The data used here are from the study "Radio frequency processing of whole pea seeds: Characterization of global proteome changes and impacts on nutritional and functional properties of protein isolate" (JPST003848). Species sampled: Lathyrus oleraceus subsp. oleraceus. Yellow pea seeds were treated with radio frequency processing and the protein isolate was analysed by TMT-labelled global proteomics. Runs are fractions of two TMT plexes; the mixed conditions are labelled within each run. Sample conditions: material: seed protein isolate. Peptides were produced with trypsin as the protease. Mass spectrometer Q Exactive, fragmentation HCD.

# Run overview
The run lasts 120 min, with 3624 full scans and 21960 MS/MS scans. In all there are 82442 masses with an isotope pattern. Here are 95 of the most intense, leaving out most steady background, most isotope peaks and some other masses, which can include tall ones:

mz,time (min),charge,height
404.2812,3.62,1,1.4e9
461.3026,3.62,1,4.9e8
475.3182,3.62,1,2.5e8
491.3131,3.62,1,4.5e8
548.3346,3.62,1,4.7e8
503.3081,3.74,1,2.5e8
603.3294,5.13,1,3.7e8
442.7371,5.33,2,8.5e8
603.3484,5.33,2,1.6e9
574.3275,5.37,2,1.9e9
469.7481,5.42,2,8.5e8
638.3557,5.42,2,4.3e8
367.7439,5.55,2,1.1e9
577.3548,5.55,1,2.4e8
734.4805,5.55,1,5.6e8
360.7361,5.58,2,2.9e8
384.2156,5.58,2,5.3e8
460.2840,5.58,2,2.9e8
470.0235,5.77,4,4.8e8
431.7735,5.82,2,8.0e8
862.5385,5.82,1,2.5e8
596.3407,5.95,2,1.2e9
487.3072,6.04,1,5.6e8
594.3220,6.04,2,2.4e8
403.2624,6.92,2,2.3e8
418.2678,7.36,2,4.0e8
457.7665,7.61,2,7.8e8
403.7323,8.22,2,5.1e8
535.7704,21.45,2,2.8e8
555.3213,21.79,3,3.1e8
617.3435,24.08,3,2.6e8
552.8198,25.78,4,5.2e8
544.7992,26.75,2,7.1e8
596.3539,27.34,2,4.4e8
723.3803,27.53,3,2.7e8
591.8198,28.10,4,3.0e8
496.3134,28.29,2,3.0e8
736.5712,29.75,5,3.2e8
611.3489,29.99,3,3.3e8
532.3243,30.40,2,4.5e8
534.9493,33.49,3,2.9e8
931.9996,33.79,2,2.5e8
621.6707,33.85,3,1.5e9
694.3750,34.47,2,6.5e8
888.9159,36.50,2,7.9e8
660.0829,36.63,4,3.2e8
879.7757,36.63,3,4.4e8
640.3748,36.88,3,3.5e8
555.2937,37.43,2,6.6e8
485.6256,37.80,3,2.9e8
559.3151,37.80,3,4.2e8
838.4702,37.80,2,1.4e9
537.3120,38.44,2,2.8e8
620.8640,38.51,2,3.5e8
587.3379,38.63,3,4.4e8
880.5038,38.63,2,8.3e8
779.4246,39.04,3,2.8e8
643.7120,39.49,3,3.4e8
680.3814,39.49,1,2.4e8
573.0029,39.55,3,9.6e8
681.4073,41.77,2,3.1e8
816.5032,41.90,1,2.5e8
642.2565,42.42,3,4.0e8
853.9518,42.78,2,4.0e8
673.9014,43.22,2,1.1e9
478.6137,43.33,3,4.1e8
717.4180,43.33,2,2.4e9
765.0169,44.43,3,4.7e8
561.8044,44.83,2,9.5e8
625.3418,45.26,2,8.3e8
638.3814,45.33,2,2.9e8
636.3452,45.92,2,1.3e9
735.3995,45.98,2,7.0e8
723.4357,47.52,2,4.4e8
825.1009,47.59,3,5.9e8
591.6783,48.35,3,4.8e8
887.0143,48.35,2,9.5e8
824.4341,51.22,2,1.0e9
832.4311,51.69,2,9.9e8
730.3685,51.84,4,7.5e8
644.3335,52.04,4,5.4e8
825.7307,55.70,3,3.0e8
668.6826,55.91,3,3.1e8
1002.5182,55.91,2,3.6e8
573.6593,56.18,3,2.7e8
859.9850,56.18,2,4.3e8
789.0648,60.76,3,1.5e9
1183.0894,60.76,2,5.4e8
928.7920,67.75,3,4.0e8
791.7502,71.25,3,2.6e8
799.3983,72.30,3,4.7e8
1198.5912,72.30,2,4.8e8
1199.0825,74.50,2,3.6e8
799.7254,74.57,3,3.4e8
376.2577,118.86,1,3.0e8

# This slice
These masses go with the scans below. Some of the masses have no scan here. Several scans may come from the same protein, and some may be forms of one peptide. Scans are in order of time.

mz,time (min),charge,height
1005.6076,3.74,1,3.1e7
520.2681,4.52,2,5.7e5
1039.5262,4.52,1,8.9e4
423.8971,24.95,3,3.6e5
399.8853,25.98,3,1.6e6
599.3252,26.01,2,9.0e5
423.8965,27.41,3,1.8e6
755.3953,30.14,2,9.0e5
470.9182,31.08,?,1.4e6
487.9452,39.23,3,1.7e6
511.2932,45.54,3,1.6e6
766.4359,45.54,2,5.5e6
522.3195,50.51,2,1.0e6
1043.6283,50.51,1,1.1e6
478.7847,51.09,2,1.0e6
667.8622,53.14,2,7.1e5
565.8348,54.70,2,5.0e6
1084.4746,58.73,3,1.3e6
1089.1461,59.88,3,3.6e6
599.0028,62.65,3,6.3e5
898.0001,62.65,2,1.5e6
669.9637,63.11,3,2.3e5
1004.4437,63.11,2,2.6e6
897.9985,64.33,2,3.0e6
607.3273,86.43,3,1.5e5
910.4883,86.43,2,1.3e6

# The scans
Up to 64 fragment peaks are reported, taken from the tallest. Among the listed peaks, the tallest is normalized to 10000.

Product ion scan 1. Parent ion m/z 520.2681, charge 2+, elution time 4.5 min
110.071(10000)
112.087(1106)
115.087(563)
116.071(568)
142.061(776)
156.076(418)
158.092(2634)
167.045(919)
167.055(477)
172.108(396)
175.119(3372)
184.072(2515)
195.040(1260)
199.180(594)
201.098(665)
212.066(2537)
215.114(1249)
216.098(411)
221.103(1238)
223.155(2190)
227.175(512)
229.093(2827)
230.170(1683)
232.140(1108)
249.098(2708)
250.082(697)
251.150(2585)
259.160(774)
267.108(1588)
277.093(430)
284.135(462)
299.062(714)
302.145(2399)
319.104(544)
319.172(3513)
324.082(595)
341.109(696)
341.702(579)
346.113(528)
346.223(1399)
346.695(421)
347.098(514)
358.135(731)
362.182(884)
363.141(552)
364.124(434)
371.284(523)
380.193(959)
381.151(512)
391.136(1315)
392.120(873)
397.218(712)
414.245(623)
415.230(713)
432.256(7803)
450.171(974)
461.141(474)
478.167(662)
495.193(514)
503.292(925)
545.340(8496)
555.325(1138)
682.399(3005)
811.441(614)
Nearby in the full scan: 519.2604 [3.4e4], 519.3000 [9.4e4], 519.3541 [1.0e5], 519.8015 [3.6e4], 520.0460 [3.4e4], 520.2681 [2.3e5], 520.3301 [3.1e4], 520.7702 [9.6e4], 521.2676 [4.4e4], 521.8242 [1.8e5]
First choice: NNEHLLSGR
Est. probability: 99%
Peak identities: immonium H 110.071; y5 545.340; y4 432.256; y3 319.172; y1 175.119; y6 682.399; b2 229.093; EH-H2O internal 249.098; y1-NH3 158.092; HL internal 251.150; b2-NH3 212.066; y3-NH3 302.145; HL-CO internal 223.155; EH internal 267.108; y2-NH3 215.114; y2 232.140; immonium R-NH3 112.087; EHL internal 380.193; EHL-H2O internal 362.182; b3 358.135; y4-NH3 415.230; y7-H2O(2+) 397.218; b3-NH3 341.109; a2 201.098; b4-NH3 478.167; y4-H2O 414.245; y7 811.441; LL-CO internal 199.180; y6(2+) 341.702; NEH-H2O internal 363.141; b4 495.193; LL internal 227.175; NEH internal 381.151

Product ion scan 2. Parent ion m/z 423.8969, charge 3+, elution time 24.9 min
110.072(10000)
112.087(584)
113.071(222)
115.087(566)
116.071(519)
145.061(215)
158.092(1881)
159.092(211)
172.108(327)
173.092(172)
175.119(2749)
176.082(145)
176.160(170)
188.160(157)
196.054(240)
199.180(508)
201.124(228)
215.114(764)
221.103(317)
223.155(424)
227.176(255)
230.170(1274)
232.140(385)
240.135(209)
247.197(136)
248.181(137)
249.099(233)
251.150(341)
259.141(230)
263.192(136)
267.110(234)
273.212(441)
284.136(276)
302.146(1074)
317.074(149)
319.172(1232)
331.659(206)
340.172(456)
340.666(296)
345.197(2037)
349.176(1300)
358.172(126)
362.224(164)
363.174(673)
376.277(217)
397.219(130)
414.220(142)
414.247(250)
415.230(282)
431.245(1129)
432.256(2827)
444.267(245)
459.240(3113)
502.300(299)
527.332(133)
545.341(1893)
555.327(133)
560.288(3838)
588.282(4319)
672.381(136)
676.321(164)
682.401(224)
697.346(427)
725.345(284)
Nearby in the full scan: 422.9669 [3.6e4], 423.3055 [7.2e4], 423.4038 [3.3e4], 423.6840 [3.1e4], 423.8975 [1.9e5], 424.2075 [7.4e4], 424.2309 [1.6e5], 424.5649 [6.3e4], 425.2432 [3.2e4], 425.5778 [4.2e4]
Compared with scan 1, the neutral mass is about 230.15 Da heavier. Recurring here: scan 1's y1, y2, y3, y4, y5 and y6. Moved by the same mass: scan 1's b2 to 459.240, b3 to 588.282, b4 to 725.345.
First choice: (tmt)-N(deam)NEHLLSGR
Est. probability: 95%
Peak identities: immonium H 110.072; b3 588.282; a3 560.288; b2 459.240; y4 432.256; y1 175.119; b1 345.197; y5 545.341; y1-NH3 158.092; tag ion 230.170; y3 319.172; a2 431.245; y3-NH3 302.146; y2-NH3 215.114; b4(2+) 363.174; immonium R-NH3 112.087; LL-CO internal 199.180; a4 697.346; HL-CO internal 223.155; y2 232.140; HL internal 251.150; b4 725.345; y4-NH3 415.230; LL internal 227.176; y4-H2O 414.247; EH internal 267.110; EH-H2O internal 249.099; LS internal 201.124; y6 682.401; SG internal 145.061; y5-H2O 527.332; y7-H2O(2+) 397.219

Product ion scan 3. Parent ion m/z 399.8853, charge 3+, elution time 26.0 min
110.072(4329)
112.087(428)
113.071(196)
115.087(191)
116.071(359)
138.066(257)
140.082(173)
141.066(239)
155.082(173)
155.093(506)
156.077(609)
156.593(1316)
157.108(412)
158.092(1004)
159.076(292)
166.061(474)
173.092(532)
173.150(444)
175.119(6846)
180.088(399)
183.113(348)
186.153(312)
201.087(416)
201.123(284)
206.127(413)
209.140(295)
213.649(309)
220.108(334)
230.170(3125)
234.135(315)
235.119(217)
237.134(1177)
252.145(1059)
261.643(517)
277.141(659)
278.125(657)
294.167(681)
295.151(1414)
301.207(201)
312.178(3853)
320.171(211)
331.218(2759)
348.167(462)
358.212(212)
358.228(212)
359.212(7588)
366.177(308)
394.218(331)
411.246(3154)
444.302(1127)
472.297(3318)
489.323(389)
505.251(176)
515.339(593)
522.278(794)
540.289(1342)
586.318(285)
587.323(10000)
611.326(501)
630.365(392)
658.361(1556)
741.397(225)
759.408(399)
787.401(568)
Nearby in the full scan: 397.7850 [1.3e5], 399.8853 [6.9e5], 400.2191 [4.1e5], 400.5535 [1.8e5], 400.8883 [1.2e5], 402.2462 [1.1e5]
First choice: (tmt)-ELDAEVHR
Est. probability: 99%
Peak identities: b3 587.323; b1 359.212; y1 175.119; immonium H 110.072; y2 312.178; b2 472.297; y3 411.246; tag ion 230.170; a1 331.218; b4 658.361; y2-NH3 295.151; y4 540.289; y2(2+) 156.593; VH internal 237.134; a2 444.302; y1-NH3 158.092; y4-H2O 522.278; y2-H2O 294.167; b5 787.401; AE-CO internal 173.092; y4-H2O(2+) 261.643; y5 611.326; EVH-H2O internal 348.167; immonium R-NH3 112.087; AE internal 201.087; y3(2+) 206.127; y1-H2O 157.108; a5 759.408; a4 630.365; y3-NH3 394.218; EVH internal 366.177; VH-CO internal 209.140

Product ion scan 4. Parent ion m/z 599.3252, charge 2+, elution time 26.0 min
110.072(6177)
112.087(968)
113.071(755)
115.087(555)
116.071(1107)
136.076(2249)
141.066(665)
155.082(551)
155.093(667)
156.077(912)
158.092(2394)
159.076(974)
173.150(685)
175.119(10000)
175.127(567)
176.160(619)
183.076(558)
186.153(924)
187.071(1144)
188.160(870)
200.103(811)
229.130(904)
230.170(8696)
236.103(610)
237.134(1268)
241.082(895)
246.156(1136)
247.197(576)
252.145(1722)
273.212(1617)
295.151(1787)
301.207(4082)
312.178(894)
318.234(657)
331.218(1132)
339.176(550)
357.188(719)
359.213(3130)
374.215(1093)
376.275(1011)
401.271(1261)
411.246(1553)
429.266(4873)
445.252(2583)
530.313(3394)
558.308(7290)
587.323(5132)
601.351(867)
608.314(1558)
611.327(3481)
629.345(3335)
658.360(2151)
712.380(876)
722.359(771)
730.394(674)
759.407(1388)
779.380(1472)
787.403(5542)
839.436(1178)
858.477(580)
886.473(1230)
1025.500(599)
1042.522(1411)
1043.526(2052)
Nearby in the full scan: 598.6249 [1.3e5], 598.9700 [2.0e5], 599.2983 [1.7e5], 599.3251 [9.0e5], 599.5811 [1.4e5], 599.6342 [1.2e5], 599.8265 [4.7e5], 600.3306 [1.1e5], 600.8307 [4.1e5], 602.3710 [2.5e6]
The same neutral mass as scan 3, in a different charge state and at about the same time. Shared peaks include that scan's b1, b3, b4, b5, y1, y2, y3 and y5.
First choice: (tmt)-ELDAEVHR
Est. probability: 99%
Peak identities: y1 175.119; tag ion 230.170; immonium H 110.072; b5 787.403; b3 587.323; y5 611.327; b1 359.213; y1-NH3 158.092; b4 658.360; y2-NH3 295.151; y3 411.246; a5 759.407; b6 886.473; y7 839.436; a1 331.218; immonium R-NH3 112.087; y2 312.178; a6 858.477

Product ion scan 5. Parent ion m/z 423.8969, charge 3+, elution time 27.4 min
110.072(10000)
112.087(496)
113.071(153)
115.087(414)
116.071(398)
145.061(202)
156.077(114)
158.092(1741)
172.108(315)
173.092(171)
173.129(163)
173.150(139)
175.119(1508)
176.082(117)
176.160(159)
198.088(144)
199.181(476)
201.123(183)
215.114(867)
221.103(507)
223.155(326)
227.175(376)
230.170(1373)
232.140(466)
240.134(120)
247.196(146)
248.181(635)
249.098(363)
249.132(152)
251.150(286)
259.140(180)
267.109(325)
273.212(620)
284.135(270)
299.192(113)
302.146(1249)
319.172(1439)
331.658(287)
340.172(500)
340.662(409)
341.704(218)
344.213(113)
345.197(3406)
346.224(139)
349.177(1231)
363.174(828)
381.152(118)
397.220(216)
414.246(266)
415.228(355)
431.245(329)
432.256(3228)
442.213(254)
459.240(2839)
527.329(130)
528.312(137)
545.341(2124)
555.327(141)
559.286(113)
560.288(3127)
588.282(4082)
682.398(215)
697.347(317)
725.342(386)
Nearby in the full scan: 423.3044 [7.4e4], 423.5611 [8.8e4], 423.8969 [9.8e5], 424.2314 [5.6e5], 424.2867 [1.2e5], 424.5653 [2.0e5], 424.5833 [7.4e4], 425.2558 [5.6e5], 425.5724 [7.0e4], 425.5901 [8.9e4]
Same precursor as scan 2, but 2 min later. Shared peaks include scan 2's b4, b4(2+), y1, y2, y3, y4, y5 and y6.
First choice: (tmt)-N(deam)NEHLLSGR
Est. probability: 70%
Could also be: (tmt)-NN(deam)EHLLSGR (30%)
Peak identities under the best match: immonium H 110.072; b3 588.282; b1 345.197; y4 432.256; a3 560.288; b2 459.240; y5 545.341; y1-NH3 158.092; y1 175.119; y3 319.172; tag ion 230.170; y3-NH3 302.146; y2-NH3 215.114; b4(2+) 363.174; immonium R-NH3 112.087; LL-CO internal 199.181; y2 232.140; b4 725.342; LL internal 227.175; EH-H2O internal 249.098; y4-NH3 415.228; a2 431.245; HL-CO internal 223.155; EH internal 267.109; a4 697.347; HL internal 251.150; y4-H2O 414.246; b2-NH3 442.213; y6(2+) 341.704; y7-H2O(2+) 397.220; y6 682.398; SG internal 145.061; LS internal 201.123; LS-CO internal 173.129; y5-NH3 528.312; y5-H2O 527.329; NEH internal 381.152

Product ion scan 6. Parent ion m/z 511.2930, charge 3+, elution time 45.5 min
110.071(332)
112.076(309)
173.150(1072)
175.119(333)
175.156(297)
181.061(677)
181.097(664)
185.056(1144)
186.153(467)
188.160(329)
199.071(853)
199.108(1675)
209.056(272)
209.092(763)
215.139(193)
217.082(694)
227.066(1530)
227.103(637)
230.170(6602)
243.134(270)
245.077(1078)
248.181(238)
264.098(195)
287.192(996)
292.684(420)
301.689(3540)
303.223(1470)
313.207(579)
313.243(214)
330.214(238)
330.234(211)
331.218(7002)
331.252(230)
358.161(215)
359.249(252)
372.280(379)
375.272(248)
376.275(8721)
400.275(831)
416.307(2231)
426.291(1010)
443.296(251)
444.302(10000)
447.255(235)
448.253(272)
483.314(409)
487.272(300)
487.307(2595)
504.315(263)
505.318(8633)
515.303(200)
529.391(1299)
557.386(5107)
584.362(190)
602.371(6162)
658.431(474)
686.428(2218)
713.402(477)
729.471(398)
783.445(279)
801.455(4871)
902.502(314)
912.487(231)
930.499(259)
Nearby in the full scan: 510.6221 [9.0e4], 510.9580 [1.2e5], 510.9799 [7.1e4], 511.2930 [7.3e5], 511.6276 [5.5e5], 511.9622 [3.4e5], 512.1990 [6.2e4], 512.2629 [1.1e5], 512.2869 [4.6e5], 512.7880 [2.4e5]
First choice: (tmt)-TLIEDEPEK(tmt)
Est. probability: 99%
Peak identities: b2 444.302; y1 376.275; y2 505.318; b1 331.218; tag ion 230.170; y3 602.371; b3 557.386; b5 801.455; y3(2+) 301.689; y2-H2O 487.307; a2 416.307; b4 686.428; EP-CO internal 199.108; ED-H2O internal 227.066; a1 303.223; a3 529.391; ED internal 245.077; b2-H2O 426.291; EP-H2O internal 209.092; ED-CO internal 217.082; EP internal 227.103; y4-H2O 713.402; a4 658.431; y3-H2O(2+) 292.684; a6 902.502; b5-H2O 783.445; IE internal 243.134; b6 930.499; y1-NH3 359.249; b6-H2O 912.487; IED internal 358.161; IE-CO internal 215.139; y3-H2O 584.362

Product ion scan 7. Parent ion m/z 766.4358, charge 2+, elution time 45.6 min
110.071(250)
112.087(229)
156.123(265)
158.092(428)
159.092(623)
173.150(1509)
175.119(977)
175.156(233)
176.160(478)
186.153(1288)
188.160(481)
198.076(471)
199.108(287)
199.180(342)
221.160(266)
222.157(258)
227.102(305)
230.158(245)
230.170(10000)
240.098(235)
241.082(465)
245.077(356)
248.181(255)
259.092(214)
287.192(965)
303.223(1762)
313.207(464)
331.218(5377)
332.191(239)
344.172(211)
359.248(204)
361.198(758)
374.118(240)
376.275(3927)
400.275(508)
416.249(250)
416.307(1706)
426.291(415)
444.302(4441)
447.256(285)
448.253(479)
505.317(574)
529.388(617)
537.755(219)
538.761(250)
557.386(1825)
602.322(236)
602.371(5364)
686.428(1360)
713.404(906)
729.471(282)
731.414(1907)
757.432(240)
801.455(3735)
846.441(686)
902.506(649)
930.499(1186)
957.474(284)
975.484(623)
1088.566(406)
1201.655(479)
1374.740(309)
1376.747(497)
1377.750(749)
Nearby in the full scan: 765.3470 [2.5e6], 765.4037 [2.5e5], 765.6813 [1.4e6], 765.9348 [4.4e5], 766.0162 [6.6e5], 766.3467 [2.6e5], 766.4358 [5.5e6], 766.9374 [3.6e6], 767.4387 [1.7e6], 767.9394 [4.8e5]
The same neutral mass as scan 6, at another charge and at about the same time. Recurring here: that scan's b2, b3, b4, b5, b6, y1, y2 and y3.
First choice: (tmt)-TLIEDEPEK(tmt)
Est. probability: 99%
Peak identities: tag ion 230.170; b1 331.218; y3 602.371; b2 444.302; y1 376.275; b5 801.455; y4 731.414; b3 557.386; a1 303.223; a2 416.307; b4 686.428; b6 930.499; y4-H2O 713.404; y5 846.441; a6 902.506; y6 975.484; a3 529.388; y2 505.317; y8 1201.655; b2-H2O 426.291; y7 1088.566; ED internal 245.077; EP internal 227.102; EP-CO internal 199.108; y6-H2O 957.474; EDE internal 374.118; p-H2O(2+) 757.432; y1-NH3 359.248

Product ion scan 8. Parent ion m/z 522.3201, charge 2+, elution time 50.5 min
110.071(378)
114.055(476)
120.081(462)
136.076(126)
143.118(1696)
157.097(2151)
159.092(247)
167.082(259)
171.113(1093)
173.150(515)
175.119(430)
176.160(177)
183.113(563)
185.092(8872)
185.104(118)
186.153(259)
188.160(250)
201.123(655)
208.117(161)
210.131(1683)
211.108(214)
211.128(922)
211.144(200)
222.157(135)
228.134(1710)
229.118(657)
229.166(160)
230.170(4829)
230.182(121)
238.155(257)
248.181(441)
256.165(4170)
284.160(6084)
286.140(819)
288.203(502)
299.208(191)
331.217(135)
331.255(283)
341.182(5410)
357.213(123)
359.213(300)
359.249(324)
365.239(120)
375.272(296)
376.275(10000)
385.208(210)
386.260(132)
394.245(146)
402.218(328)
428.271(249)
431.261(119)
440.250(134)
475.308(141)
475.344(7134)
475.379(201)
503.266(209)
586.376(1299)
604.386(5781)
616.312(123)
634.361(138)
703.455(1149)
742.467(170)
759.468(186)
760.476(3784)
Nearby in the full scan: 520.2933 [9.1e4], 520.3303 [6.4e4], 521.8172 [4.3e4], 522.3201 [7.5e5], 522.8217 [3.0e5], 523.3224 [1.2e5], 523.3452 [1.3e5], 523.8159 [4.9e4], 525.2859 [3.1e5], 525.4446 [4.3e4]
First choice: (ac)-AAVGVEVK(tmt)
Est. probability: 99%
Peak identities: y1 376.275; b2 185.092; y2 475.344; b3 284.160; y3 604.386; b4 341.182; tag ion 230.170; a3 256.165; y5 760.476; a2 157.097; AVG internal 228.134; AV-CO internal 143.118; y3-H2O 586.376; y4 703.455; AV internal 171.113; GVE internal 286.140; VE internal 229.118; VE-CO internal 201.123; b1 114.055; y1-NH3 359.249; b2-H2O 167.082; VE-H2O internal 211.108; VGVE internal 385.208; y5-H2O 742.467; b5 440.250

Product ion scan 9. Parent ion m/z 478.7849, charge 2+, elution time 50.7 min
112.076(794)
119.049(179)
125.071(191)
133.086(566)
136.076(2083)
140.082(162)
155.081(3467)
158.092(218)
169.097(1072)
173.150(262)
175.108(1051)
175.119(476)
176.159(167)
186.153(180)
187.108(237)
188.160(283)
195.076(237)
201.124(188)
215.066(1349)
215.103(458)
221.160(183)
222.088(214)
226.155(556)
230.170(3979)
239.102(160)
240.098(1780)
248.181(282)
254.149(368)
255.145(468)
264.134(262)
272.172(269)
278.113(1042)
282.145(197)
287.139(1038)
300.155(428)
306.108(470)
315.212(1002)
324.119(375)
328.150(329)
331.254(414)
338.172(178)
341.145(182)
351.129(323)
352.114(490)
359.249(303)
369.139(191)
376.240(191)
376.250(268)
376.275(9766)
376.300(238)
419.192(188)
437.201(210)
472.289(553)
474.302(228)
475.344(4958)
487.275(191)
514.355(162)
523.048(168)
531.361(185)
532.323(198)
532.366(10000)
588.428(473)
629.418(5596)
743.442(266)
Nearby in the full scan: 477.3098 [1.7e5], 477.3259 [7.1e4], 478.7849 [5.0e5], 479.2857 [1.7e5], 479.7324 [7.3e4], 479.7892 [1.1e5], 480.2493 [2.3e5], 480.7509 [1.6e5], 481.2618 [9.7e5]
First choice: unassigned

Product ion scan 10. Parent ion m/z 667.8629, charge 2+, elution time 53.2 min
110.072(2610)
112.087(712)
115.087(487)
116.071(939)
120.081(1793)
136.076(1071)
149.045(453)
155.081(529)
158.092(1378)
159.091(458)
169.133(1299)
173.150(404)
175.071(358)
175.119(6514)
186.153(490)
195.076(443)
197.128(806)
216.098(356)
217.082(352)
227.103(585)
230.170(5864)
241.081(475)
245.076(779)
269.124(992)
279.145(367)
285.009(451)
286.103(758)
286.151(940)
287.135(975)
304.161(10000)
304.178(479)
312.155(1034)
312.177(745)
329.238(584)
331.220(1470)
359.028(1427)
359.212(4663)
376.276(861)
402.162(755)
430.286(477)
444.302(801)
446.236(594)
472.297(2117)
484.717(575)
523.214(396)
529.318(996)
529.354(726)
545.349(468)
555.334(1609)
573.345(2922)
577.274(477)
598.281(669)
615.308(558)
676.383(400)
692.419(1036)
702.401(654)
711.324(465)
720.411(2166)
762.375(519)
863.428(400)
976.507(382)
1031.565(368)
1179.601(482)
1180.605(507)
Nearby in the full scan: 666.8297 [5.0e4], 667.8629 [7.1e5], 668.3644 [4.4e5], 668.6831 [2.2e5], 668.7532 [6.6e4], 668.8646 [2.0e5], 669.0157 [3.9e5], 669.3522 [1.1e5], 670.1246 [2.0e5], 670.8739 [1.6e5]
First choice: (tmt)-ELTFPVDER
Est. probability: 99%
Peak identities: y2 304.161; y1 175.119; tag ion 230.170; b1 359.212; b3 573.345; b4 720.411; b2 472.297; immonium F 120.081; b3-H2O 555.334; a1 331.220; y1-NH3 158.092; PV-CO internal 169.133; a4 692.419; PVD internal 312.155; y2-NH3 287.135; y2-H2O 286.151; PV internal 197.128; a2 444.302; DE internal 245.076; y3-NH3 402.162; immonium R-NH3 112.087; y5-NH3 598.281; b4-H2O 702.401; y5 615.308; y6 762.375; a3 545.349; y7 863.428; y8 976.507; b7 1031.565; DE-CO internal 217.082

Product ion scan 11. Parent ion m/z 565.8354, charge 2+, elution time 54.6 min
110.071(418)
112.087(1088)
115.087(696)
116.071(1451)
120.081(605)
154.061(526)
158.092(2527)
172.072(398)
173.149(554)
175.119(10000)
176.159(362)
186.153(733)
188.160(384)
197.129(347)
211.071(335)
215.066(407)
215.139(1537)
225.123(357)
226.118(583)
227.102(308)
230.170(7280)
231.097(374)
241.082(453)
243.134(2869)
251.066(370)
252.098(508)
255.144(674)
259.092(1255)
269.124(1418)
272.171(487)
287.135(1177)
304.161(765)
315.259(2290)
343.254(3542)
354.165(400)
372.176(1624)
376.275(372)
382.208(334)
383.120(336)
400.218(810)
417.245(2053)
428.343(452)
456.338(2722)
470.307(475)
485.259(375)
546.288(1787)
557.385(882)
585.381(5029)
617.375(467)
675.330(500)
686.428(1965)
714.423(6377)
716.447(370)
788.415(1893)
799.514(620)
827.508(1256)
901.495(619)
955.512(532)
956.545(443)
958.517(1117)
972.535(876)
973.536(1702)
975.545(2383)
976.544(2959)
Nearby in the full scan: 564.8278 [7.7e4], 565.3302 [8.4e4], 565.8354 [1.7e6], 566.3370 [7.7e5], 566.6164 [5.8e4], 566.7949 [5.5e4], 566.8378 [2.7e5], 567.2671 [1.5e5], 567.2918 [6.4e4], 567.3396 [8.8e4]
First choice: (tmt)-LLEELER
Est. probability: 90%
Peak identities: y1 175.119; tag ion 230.170; b4 714.423; b3 585.381; b1 343.254; LE internal 243.134; b2 456.338; y1-NH3 158.092; a1 315.259; y3 417.245; a4 686.428; y6 788.415; y4 546.288; LEE internal 372.176; LE-CO internal 215.139; b5 827.508; EE internal 259.092; y2-NH3 287.135; immonium R-NH3 112.087; a3 557.385; y3-NH3 400.218; y2 304.161; a5 799.514; y5 675.330; EE-H2O internal 241.082; a2 428.343; b6 956.545; LEE-H2O internal 354.165; LEEL internal 485.259; EE-CO internal 231.097; LE-H2O internal 225.123

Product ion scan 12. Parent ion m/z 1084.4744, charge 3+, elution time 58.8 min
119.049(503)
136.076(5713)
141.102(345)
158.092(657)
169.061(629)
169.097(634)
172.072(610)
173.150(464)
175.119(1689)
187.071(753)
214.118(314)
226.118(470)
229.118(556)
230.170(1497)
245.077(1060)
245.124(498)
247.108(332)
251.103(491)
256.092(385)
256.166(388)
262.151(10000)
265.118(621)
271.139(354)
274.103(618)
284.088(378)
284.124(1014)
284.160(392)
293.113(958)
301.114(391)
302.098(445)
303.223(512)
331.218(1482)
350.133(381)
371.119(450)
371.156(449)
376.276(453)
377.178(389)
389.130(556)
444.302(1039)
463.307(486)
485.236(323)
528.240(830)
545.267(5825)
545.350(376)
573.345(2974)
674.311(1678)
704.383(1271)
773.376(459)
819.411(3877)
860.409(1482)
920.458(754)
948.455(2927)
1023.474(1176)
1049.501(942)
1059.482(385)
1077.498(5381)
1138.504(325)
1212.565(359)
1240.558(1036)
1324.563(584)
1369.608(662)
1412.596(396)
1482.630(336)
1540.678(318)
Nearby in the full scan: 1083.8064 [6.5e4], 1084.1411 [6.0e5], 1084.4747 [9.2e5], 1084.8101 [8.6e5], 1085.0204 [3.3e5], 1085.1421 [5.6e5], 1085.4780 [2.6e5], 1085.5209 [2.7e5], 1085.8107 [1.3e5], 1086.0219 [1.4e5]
First choice: (tmt)-TLEMDEEYEGNVEASGEDYSVEPADSR as its M+1 isotope
Est. probability: 98%
Peak identities: y2 262.151; y5 545.267; immonium Y 136.076; b7 1077.498; b5 819.411; b3 573.345; b6 948.455; y1 175.119; y6 674.311; tag ion 230.170; b1 331.218; y8 860.409; b4 704.383; y9 1023.474; DE internal 245.077; b2 444.302; b8 1240.558; PAD internal 284.124; EY internal 293.113; a7 1049.501; y5-NH3 528.240; a6 920.458; EG internal 187.071; b9 1369.608; y1-NH3 158.092; PA internal 169.097; EG-H2O internal 169.061; EY-CO internal 265.118; SGE internal 274.103; GN internal 172.072; y12 1324.563; VE internal 229.118; SGED internal 389.130; a1 303.223; y2-NH3 245.124; YS internal 251.103; y7 773.376; PADS internal 371.156; GED internal 302.098; EGN internal 301.114; y3 377.178; SGE-H2O internal 256.092; b7-H2O 1059.482; YEG internal 350.133; GED-H2O internal 284.088; a3 545.350; a8 1212.565; GNV internal 271.139; PA-CO internal 141.102; y14 1482.630; y10 1138.504; b11 1540.678; NV internal 214.118

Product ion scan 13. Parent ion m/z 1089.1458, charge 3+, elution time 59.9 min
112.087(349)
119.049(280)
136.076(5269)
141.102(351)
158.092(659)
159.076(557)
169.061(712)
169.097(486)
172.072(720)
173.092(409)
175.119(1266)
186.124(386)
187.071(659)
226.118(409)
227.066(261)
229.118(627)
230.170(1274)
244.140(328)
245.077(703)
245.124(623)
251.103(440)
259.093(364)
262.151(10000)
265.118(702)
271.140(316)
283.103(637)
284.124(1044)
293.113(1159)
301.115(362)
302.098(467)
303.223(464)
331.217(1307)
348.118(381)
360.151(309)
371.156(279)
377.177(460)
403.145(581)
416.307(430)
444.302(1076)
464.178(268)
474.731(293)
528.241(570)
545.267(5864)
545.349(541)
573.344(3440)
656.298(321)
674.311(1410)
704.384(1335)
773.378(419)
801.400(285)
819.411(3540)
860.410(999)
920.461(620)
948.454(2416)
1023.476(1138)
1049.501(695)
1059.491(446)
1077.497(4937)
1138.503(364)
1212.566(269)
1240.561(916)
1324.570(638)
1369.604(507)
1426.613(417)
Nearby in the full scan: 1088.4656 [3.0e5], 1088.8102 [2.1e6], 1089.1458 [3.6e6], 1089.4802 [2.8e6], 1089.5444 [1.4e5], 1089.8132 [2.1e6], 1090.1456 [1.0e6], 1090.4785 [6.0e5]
First choice: (tmt)-TLEMDEEYEGNVEATGEDYSVEPADSR as its M+1 isotope
Est. probability: 95%
Peak identities: y2 262.151; y5 545.267; immonium Y 136.076; b7 1077.497; b5 819.411; b3 573.344; b6 948.454; y6 674.311; b4 704.384; b1 331.217; tag ion 230.170; y1 175.119; EY internal 293.113; y9 1023.476; b2 444.302; PAD internal 284.124; y8 860.410; b8 1240.561; GN internal 172.072; EG-H2O internal 169.061; DE internal 245.077; EY-CO internal 265.118; a7 1049.501; EG internal 187.071; y1-NH3 158.092; y12 1324.570; EGN-H2O internal 283.103; VE internal 229.118; y2-NH3 245.124; a6 920.461; TGED internal 403.145; y5-NH3 528.241; TG internal 159.076; a3 545.349; b9 1369.604; PA internal 169.097; GED internal 302.098; a1 303.223; y3 377.177; b7-H2O 1059.491; YS internal 251.103; a2 416.307; y7 773.378; b10 1426.613; AT internal 173.092; EE internal 259.093; y10 1138.503; EGN internal 301.115; PA-CO internal 141.102; immonium R-NH3 112.087; y2-H2O 244.140; y6-H2O 656.298; GNV internal 271.140; y3-NH3 360.151; b5-H2O 801.400; PADS internal 371.156; a8 1212.566; YEGN internal 464.178; DE-H2O internal 227.066

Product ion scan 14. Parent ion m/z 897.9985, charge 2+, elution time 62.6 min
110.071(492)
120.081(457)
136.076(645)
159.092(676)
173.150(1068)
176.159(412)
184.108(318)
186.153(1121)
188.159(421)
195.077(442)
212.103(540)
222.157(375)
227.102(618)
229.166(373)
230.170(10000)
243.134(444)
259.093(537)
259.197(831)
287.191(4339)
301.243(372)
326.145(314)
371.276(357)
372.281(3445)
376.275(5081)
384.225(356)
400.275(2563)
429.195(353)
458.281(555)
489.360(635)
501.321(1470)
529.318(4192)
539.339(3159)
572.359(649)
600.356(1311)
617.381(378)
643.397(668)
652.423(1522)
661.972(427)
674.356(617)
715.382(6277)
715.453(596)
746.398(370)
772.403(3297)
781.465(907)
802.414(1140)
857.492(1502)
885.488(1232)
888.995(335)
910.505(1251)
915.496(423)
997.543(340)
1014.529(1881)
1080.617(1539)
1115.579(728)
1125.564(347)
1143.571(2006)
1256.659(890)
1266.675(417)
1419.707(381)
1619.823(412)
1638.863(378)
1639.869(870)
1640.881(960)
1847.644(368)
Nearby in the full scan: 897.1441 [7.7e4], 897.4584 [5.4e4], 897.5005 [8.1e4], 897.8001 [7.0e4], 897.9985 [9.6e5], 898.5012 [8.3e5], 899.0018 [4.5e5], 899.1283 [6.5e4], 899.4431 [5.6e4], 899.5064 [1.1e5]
First choice: (tmt)-GIEADGIEELYK(tmt)
Est. probability: 50%
Could also be: (tmt)-GIEADGLEELYK(tmt) (50%)
Peak identities under the best match: tag ion 230.170; b5 715.382; y1 376.275; b1 287.191; b3 529.318; a2 372.281; b6 772.403; y2 539.339; b2 400.275; b9 1143.571; b8 1014.529; y7 1080.617; y3 652.423; a7 857.492; a3 501.321; b4 600.356; y5 910.505; b7 885.488; y4 781.465; b10 1256.659; a1 259.197; a9 1115.579; a4 572.359; immonium Y 136.076; EE internal 259.093; IE internal 243.134; y9 1266.675; b11 1419.707; y11-NH3(2+) 746.398; IEAD internal 429.195; b9-H2O 1125.564; p-H2O(2+) 888.995

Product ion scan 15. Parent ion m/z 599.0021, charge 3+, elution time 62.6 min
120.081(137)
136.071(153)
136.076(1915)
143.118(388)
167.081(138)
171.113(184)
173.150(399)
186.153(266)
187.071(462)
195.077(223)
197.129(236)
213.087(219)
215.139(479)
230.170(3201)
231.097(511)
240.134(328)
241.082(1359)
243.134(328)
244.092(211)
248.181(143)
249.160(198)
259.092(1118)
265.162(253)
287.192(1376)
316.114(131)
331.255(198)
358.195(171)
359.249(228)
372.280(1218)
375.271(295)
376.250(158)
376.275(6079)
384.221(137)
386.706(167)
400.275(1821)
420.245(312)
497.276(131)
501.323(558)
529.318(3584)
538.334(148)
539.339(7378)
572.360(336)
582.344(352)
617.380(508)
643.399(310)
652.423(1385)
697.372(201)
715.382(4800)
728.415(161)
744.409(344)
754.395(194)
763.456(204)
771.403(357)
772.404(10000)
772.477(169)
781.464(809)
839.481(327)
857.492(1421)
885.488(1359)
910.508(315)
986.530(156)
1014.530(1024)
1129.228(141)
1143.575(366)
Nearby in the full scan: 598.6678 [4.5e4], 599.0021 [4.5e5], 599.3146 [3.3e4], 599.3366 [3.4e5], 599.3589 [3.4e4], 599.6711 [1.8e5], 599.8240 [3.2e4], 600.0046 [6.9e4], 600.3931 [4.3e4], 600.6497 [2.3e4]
First choice: (tmt)-GIEADGIEELYK(tmt)
Est. probability: 50%
Could also be: (tmt)-GIEADGLEELYK(tmt) (50%)
Peak identities under the best match: b6 772.404; y2 539.339; y1 376.275; b5 715.382; b3 529.318; tag ion 230.170; immonium Y 136.076; b2 400.275; a7 857.492; y3 652.423; b1 287.192; EE-H2O internal 241.082; b7 885.488; a2 372.280; EE internal 259.092; b8 1014.530; y4 781.464; a3 501.323; EE-CO internal 231.097; IE-CO internal 215.139; AD internal 187.071; GI-CO internal 143.118; b9 1143.575; b4-H2O 582.344; a6 744.409; IE internal 243.134; y5 910.508; y1-NH3 359.249; ADG internal 244.092; y4-H2O 763.456; b5-H2O 697.372; b6-H2O 754.395; GI internal 171.113; a8 986.530; EAD internal 316.114

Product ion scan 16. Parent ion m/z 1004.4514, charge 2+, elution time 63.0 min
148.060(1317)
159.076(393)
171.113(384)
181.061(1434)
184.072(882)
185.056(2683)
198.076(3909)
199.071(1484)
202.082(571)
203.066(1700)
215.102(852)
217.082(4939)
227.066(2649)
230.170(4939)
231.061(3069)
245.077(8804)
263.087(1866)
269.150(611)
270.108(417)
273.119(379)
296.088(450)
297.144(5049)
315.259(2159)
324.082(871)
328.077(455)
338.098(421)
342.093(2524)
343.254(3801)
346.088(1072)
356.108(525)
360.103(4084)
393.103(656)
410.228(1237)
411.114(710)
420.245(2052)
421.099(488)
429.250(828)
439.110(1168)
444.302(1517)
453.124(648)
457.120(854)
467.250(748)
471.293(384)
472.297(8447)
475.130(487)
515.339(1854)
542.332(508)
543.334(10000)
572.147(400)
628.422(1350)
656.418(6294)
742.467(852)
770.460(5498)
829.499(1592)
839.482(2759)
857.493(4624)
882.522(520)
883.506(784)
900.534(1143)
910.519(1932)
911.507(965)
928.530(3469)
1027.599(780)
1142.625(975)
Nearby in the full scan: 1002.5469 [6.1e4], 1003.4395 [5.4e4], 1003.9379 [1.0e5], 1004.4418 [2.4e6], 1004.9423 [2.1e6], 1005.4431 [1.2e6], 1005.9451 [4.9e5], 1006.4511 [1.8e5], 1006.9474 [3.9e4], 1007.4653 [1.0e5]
First choice: (tmt)-LEALNSAVDEDEDDDE
Est. probability: 90%
Peak identities: b3 543.334; y2-H2O 245.077; b2 472.297; b4 656.418; b5 770.460; tag ion 230.170; b6 857.493; y3-H2O 360.103; b1 343.254; b7 928.530; DD internal 231.061; b6-H2O 839.482; a1 315.259; b7-H2O 910.519; y2 263.087; a3 515.339; DD-CO internal 203.066; a6 829.499; a2 444.302; a4 628.422; y1 148.060; a7 900.534; DDD internal 346.088; b9 1142.625; b7-NH3 911.507; NS-H2O internal 184.072; VD internal 215.102; a5 742.467; b8 1027.599; NS internal 202.082; y4-H2O 475.130; SA internal 159.076; AV internal 171.113; NSA internal 273.119

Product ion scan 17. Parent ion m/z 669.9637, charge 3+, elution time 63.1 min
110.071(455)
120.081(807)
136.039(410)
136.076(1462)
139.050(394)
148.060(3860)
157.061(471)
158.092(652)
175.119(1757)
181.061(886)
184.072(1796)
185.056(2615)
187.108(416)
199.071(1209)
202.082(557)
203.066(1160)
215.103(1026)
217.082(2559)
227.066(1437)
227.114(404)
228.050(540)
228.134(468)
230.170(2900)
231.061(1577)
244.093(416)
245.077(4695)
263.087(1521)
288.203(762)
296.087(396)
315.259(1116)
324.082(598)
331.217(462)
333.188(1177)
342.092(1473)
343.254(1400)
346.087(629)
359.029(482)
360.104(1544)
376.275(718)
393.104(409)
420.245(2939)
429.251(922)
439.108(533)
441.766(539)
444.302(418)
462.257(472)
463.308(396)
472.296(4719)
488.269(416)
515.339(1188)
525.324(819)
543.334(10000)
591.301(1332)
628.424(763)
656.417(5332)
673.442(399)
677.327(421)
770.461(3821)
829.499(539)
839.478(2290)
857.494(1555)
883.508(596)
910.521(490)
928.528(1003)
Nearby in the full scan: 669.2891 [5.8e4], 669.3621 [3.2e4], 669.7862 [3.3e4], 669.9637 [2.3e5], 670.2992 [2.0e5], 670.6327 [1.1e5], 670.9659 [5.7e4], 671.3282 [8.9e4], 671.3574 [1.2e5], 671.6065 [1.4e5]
The same neutral mass as scan 16, at another charge and at about the same time. Shared peaks include that scan's b2, b3, b4, b5, b6, b7, y1 and y2.
First choice: (tmt)-LEALNSAVDEDEDDDE
Est. probability: 99%
Peak identities: b3 543.334; b4 656.417; b2 472.296; y2-H2O 245.077; y1 148.060; b5 770.461; tag ion 230.170; b6-H2O 839.478; NS-H2O internal 184.072; DD internal 231.061; b6 857.494; y3-H2O 360.104; y2 263.087; b1 343.254; a3 515.339; DD-CO internal 203.066; a1 315.259; VD internal 215.103; b7 928.528; b3-H2O 525.324; a4 628.424; DDD internal 346.087; NS internal 202.082; a6 829.499; b7-H2O 910.521; LN internal 228.134; a2 444.302; VD-CO internal 187.108

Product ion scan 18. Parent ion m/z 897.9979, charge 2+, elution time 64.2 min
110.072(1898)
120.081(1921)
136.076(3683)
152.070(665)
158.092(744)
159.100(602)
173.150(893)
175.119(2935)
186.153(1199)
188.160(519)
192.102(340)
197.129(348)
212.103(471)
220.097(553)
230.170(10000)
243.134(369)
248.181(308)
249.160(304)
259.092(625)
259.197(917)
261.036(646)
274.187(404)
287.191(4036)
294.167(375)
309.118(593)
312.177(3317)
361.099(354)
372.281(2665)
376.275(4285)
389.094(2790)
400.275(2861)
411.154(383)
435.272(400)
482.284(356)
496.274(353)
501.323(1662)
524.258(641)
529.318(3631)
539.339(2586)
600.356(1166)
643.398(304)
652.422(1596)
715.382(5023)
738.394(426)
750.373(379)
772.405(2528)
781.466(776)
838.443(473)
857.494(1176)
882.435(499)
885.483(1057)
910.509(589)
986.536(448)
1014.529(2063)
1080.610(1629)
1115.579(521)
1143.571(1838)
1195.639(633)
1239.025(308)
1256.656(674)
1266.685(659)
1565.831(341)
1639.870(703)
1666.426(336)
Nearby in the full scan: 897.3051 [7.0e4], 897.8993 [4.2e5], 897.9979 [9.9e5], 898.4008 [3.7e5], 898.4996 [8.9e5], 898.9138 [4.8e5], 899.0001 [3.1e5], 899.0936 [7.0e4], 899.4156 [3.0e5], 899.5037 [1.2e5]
First choice: (tmt)-GIEADGIEELYK(tmt)
Est. probability: 50%
Could also be: (tmt)-GIEADGLEELYK(tmt) (50%)
Peak identities under the best match: tag ion 230.170; b5 715.382; y1 376.275; b1 287.191; immonium Y 136.076; b3 529.318; b2 400.275; a2 372.281; y2 539.339; b6 772.405; b8 1014.529; b9 1143.571; a3 501.323; y7 1080.610; y3 652.422; a7 857.494; b4 600.356; b7 885.483; a1 259.197; y4 781.466; b10 1256.656; y9 1266.685; y8 1195.639; EE internal 259.092; y5 910.509; a9 1115.579; a8 986.536; IE internal 243.134

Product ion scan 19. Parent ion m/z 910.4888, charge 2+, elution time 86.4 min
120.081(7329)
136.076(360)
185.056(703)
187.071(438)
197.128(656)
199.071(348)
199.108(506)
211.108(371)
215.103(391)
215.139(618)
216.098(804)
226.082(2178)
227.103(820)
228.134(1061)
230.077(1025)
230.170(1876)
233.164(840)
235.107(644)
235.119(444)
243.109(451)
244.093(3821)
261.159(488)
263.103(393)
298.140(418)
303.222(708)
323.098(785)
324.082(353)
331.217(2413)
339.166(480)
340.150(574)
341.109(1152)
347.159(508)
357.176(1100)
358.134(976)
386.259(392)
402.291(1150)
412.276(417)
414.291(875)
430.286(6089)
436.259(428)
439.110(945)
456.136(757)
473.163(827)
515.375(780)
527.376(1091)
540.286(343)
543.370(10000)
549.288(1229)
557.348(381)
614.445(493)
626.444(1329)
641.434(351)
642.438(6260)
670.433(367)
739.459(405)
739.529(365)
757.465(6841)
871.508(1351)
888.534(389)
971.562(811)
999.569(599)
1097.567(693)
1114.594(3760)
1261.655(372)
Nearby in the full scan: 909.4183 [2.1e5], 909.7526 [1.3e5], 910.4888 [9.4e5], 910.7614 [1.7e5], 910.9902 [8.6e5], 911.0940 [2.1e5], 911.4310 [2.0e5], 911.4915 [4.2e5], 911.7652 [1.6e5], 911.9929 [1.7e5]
First choice: (tmt)-TVLVDNQDFLNELA
Est. probability: 99%
Peak identities: b3 543.370; immonium F 120.081; b5 757.465; b4 642.438; b2 430.286; QD internal 244.093; b8 1114.594; b1 331.217; tag ion 230.170; b6 871.508; a2 402.291; LNE internal 357.176; LN internal 228.134; DN internal 230.077; DNQ internal 358.134; FL-CO internal 233.164; DNQD internal 473.163; QD-CO internal 216.098; a3 515.375; a1 303.222; b8-NH3 1097.567; DF-CO internal 235.107; b7 999.569; a4 614.445; FL internal 261.159; LNE-H2O internal 339.166; NQ internal 243.109; b2-H2O 412.276; b5-H2O 739.459; DF internal 263.103; VD internal 215.103; b9 1261.655

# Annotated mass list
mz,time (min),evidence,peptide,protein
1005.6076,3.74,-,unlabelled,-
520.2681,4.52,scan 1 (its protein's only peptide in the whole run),NNEHLLSGR,Defensin-2 (P81930) (rests on one peptide)
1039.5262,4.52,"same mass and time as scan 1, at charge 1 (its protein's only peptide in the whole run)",NNEHLLSGR,Defensin-2 (P81930) (rests on one peptide)
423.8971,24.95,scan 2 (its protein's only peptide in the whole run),(tmt)-N(deam)NEHLLSGR,Defensin-2 (P81930) (rests on one peptide)
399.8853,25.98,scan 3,(tmt)-ELDAEVHR,60S ribosomal protein L5 (A0A9D5AU47)
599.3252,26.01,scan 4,(tmt)-ELDAEVHR,60S ribosomal protein L5 (A0A9D5AU47)
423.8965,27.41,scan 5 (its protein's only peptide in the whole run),(tmt)-N(deam)NEHLLSGR (site uncertain),Defensin-2 (P81930) (rests on one peptide)
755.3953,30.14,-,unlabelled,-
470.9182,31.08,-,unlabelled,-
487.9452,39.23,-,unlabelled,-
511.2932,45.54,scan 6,(tmt)-TLIEDEPEK(tmt),60S ribosomal protein L5 (A0A9D5AU47)
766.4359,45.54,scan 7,(tmt)-TLIEDEPEK(tmt),60S ribosomal protein L5 (A0A9D5AU47)
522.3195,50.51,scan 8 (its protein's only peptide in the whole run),(ac)-AAVGVEVK(tmt),26S proteasome regulatory subunit 8 A (A0A9D4ZXA7) (rests on one peptide)
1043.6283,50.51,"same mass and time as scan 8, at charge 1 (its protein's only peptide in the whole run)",(ac)-AAVGVEVK(tmt),26S proteasome regulatory subunit 8 A (A0A9D4ZXA7) (rests on one peptide)
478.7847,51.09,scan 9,unlabelled,-
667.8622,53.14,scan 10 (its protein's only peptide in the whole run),(tmt)-ELTFPVDER,Argonaute 1 (A0A9D5BKD1) (rests on one peptide)
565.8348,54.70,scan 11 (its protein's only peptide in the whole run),(tmt)-LLEELER,Ubiquitin-conjugating enzyme E2 variant 1D (A0A9D4W764) (rests on one peptide)
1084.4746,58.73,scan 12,(tmt)-TLEMDEEYEGNVEASGEDYSVEPADSR as its M+1 isotope,a variant or close relative of 60S ribosomal protein L5 (A0A9D5AU47)
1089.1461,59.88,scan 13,(tmt)-TLEMDEEYEGNVEATGEDYSVEPADSR as its M+1 isotope,60S ribosomal protein L5 (A0A9D5AU47)
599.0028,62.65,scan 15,(tmt)-GIEADGIEELYK(tmt) (I or L uncertain),60S ribosomal protein L5 (A0A9D5AU47)
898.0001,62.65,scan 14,(tmt)-GIEADGIEELYK(tmt) (I or L uncertain),60S ribosomal protein L5 (A0A9D5AU47)
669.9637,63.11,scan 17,(tmt)-LEALNSAVDEDEDDDE,a variant or close relative of 60S ribosomal protein L5 (A0A9D5AU47)
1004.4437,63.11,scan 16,(tmt)-LEALNSAVDEDEDDDE,a variant or close relative of 60S ribosomal protein L5 (A0A9D5AU47)
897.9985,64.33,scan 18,(tmt)-GIEADGIEELYK(tmt) (I or L uncertain),60S ribosomal protein L5 (A0A9D5AU47)
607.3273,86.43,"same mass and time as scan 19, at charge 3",(tmt)-TVLVDNQDFLNELA,Lactoylglutathione lyase (A0A9D5BNS8)
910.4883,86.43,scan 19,(tmt)-TVLVDNQDFLNELA,Lactoylglutathione lyase (A0A9D5BNS8)

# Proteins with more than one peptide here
- Scans 3, 4, 6, 7, 12, 13, 14, 15, 16, 17 and 18: 6 peptides of 60S ribosomal protein L5 (KIW84_045387, A0A9D5AU47) or of its close relatives.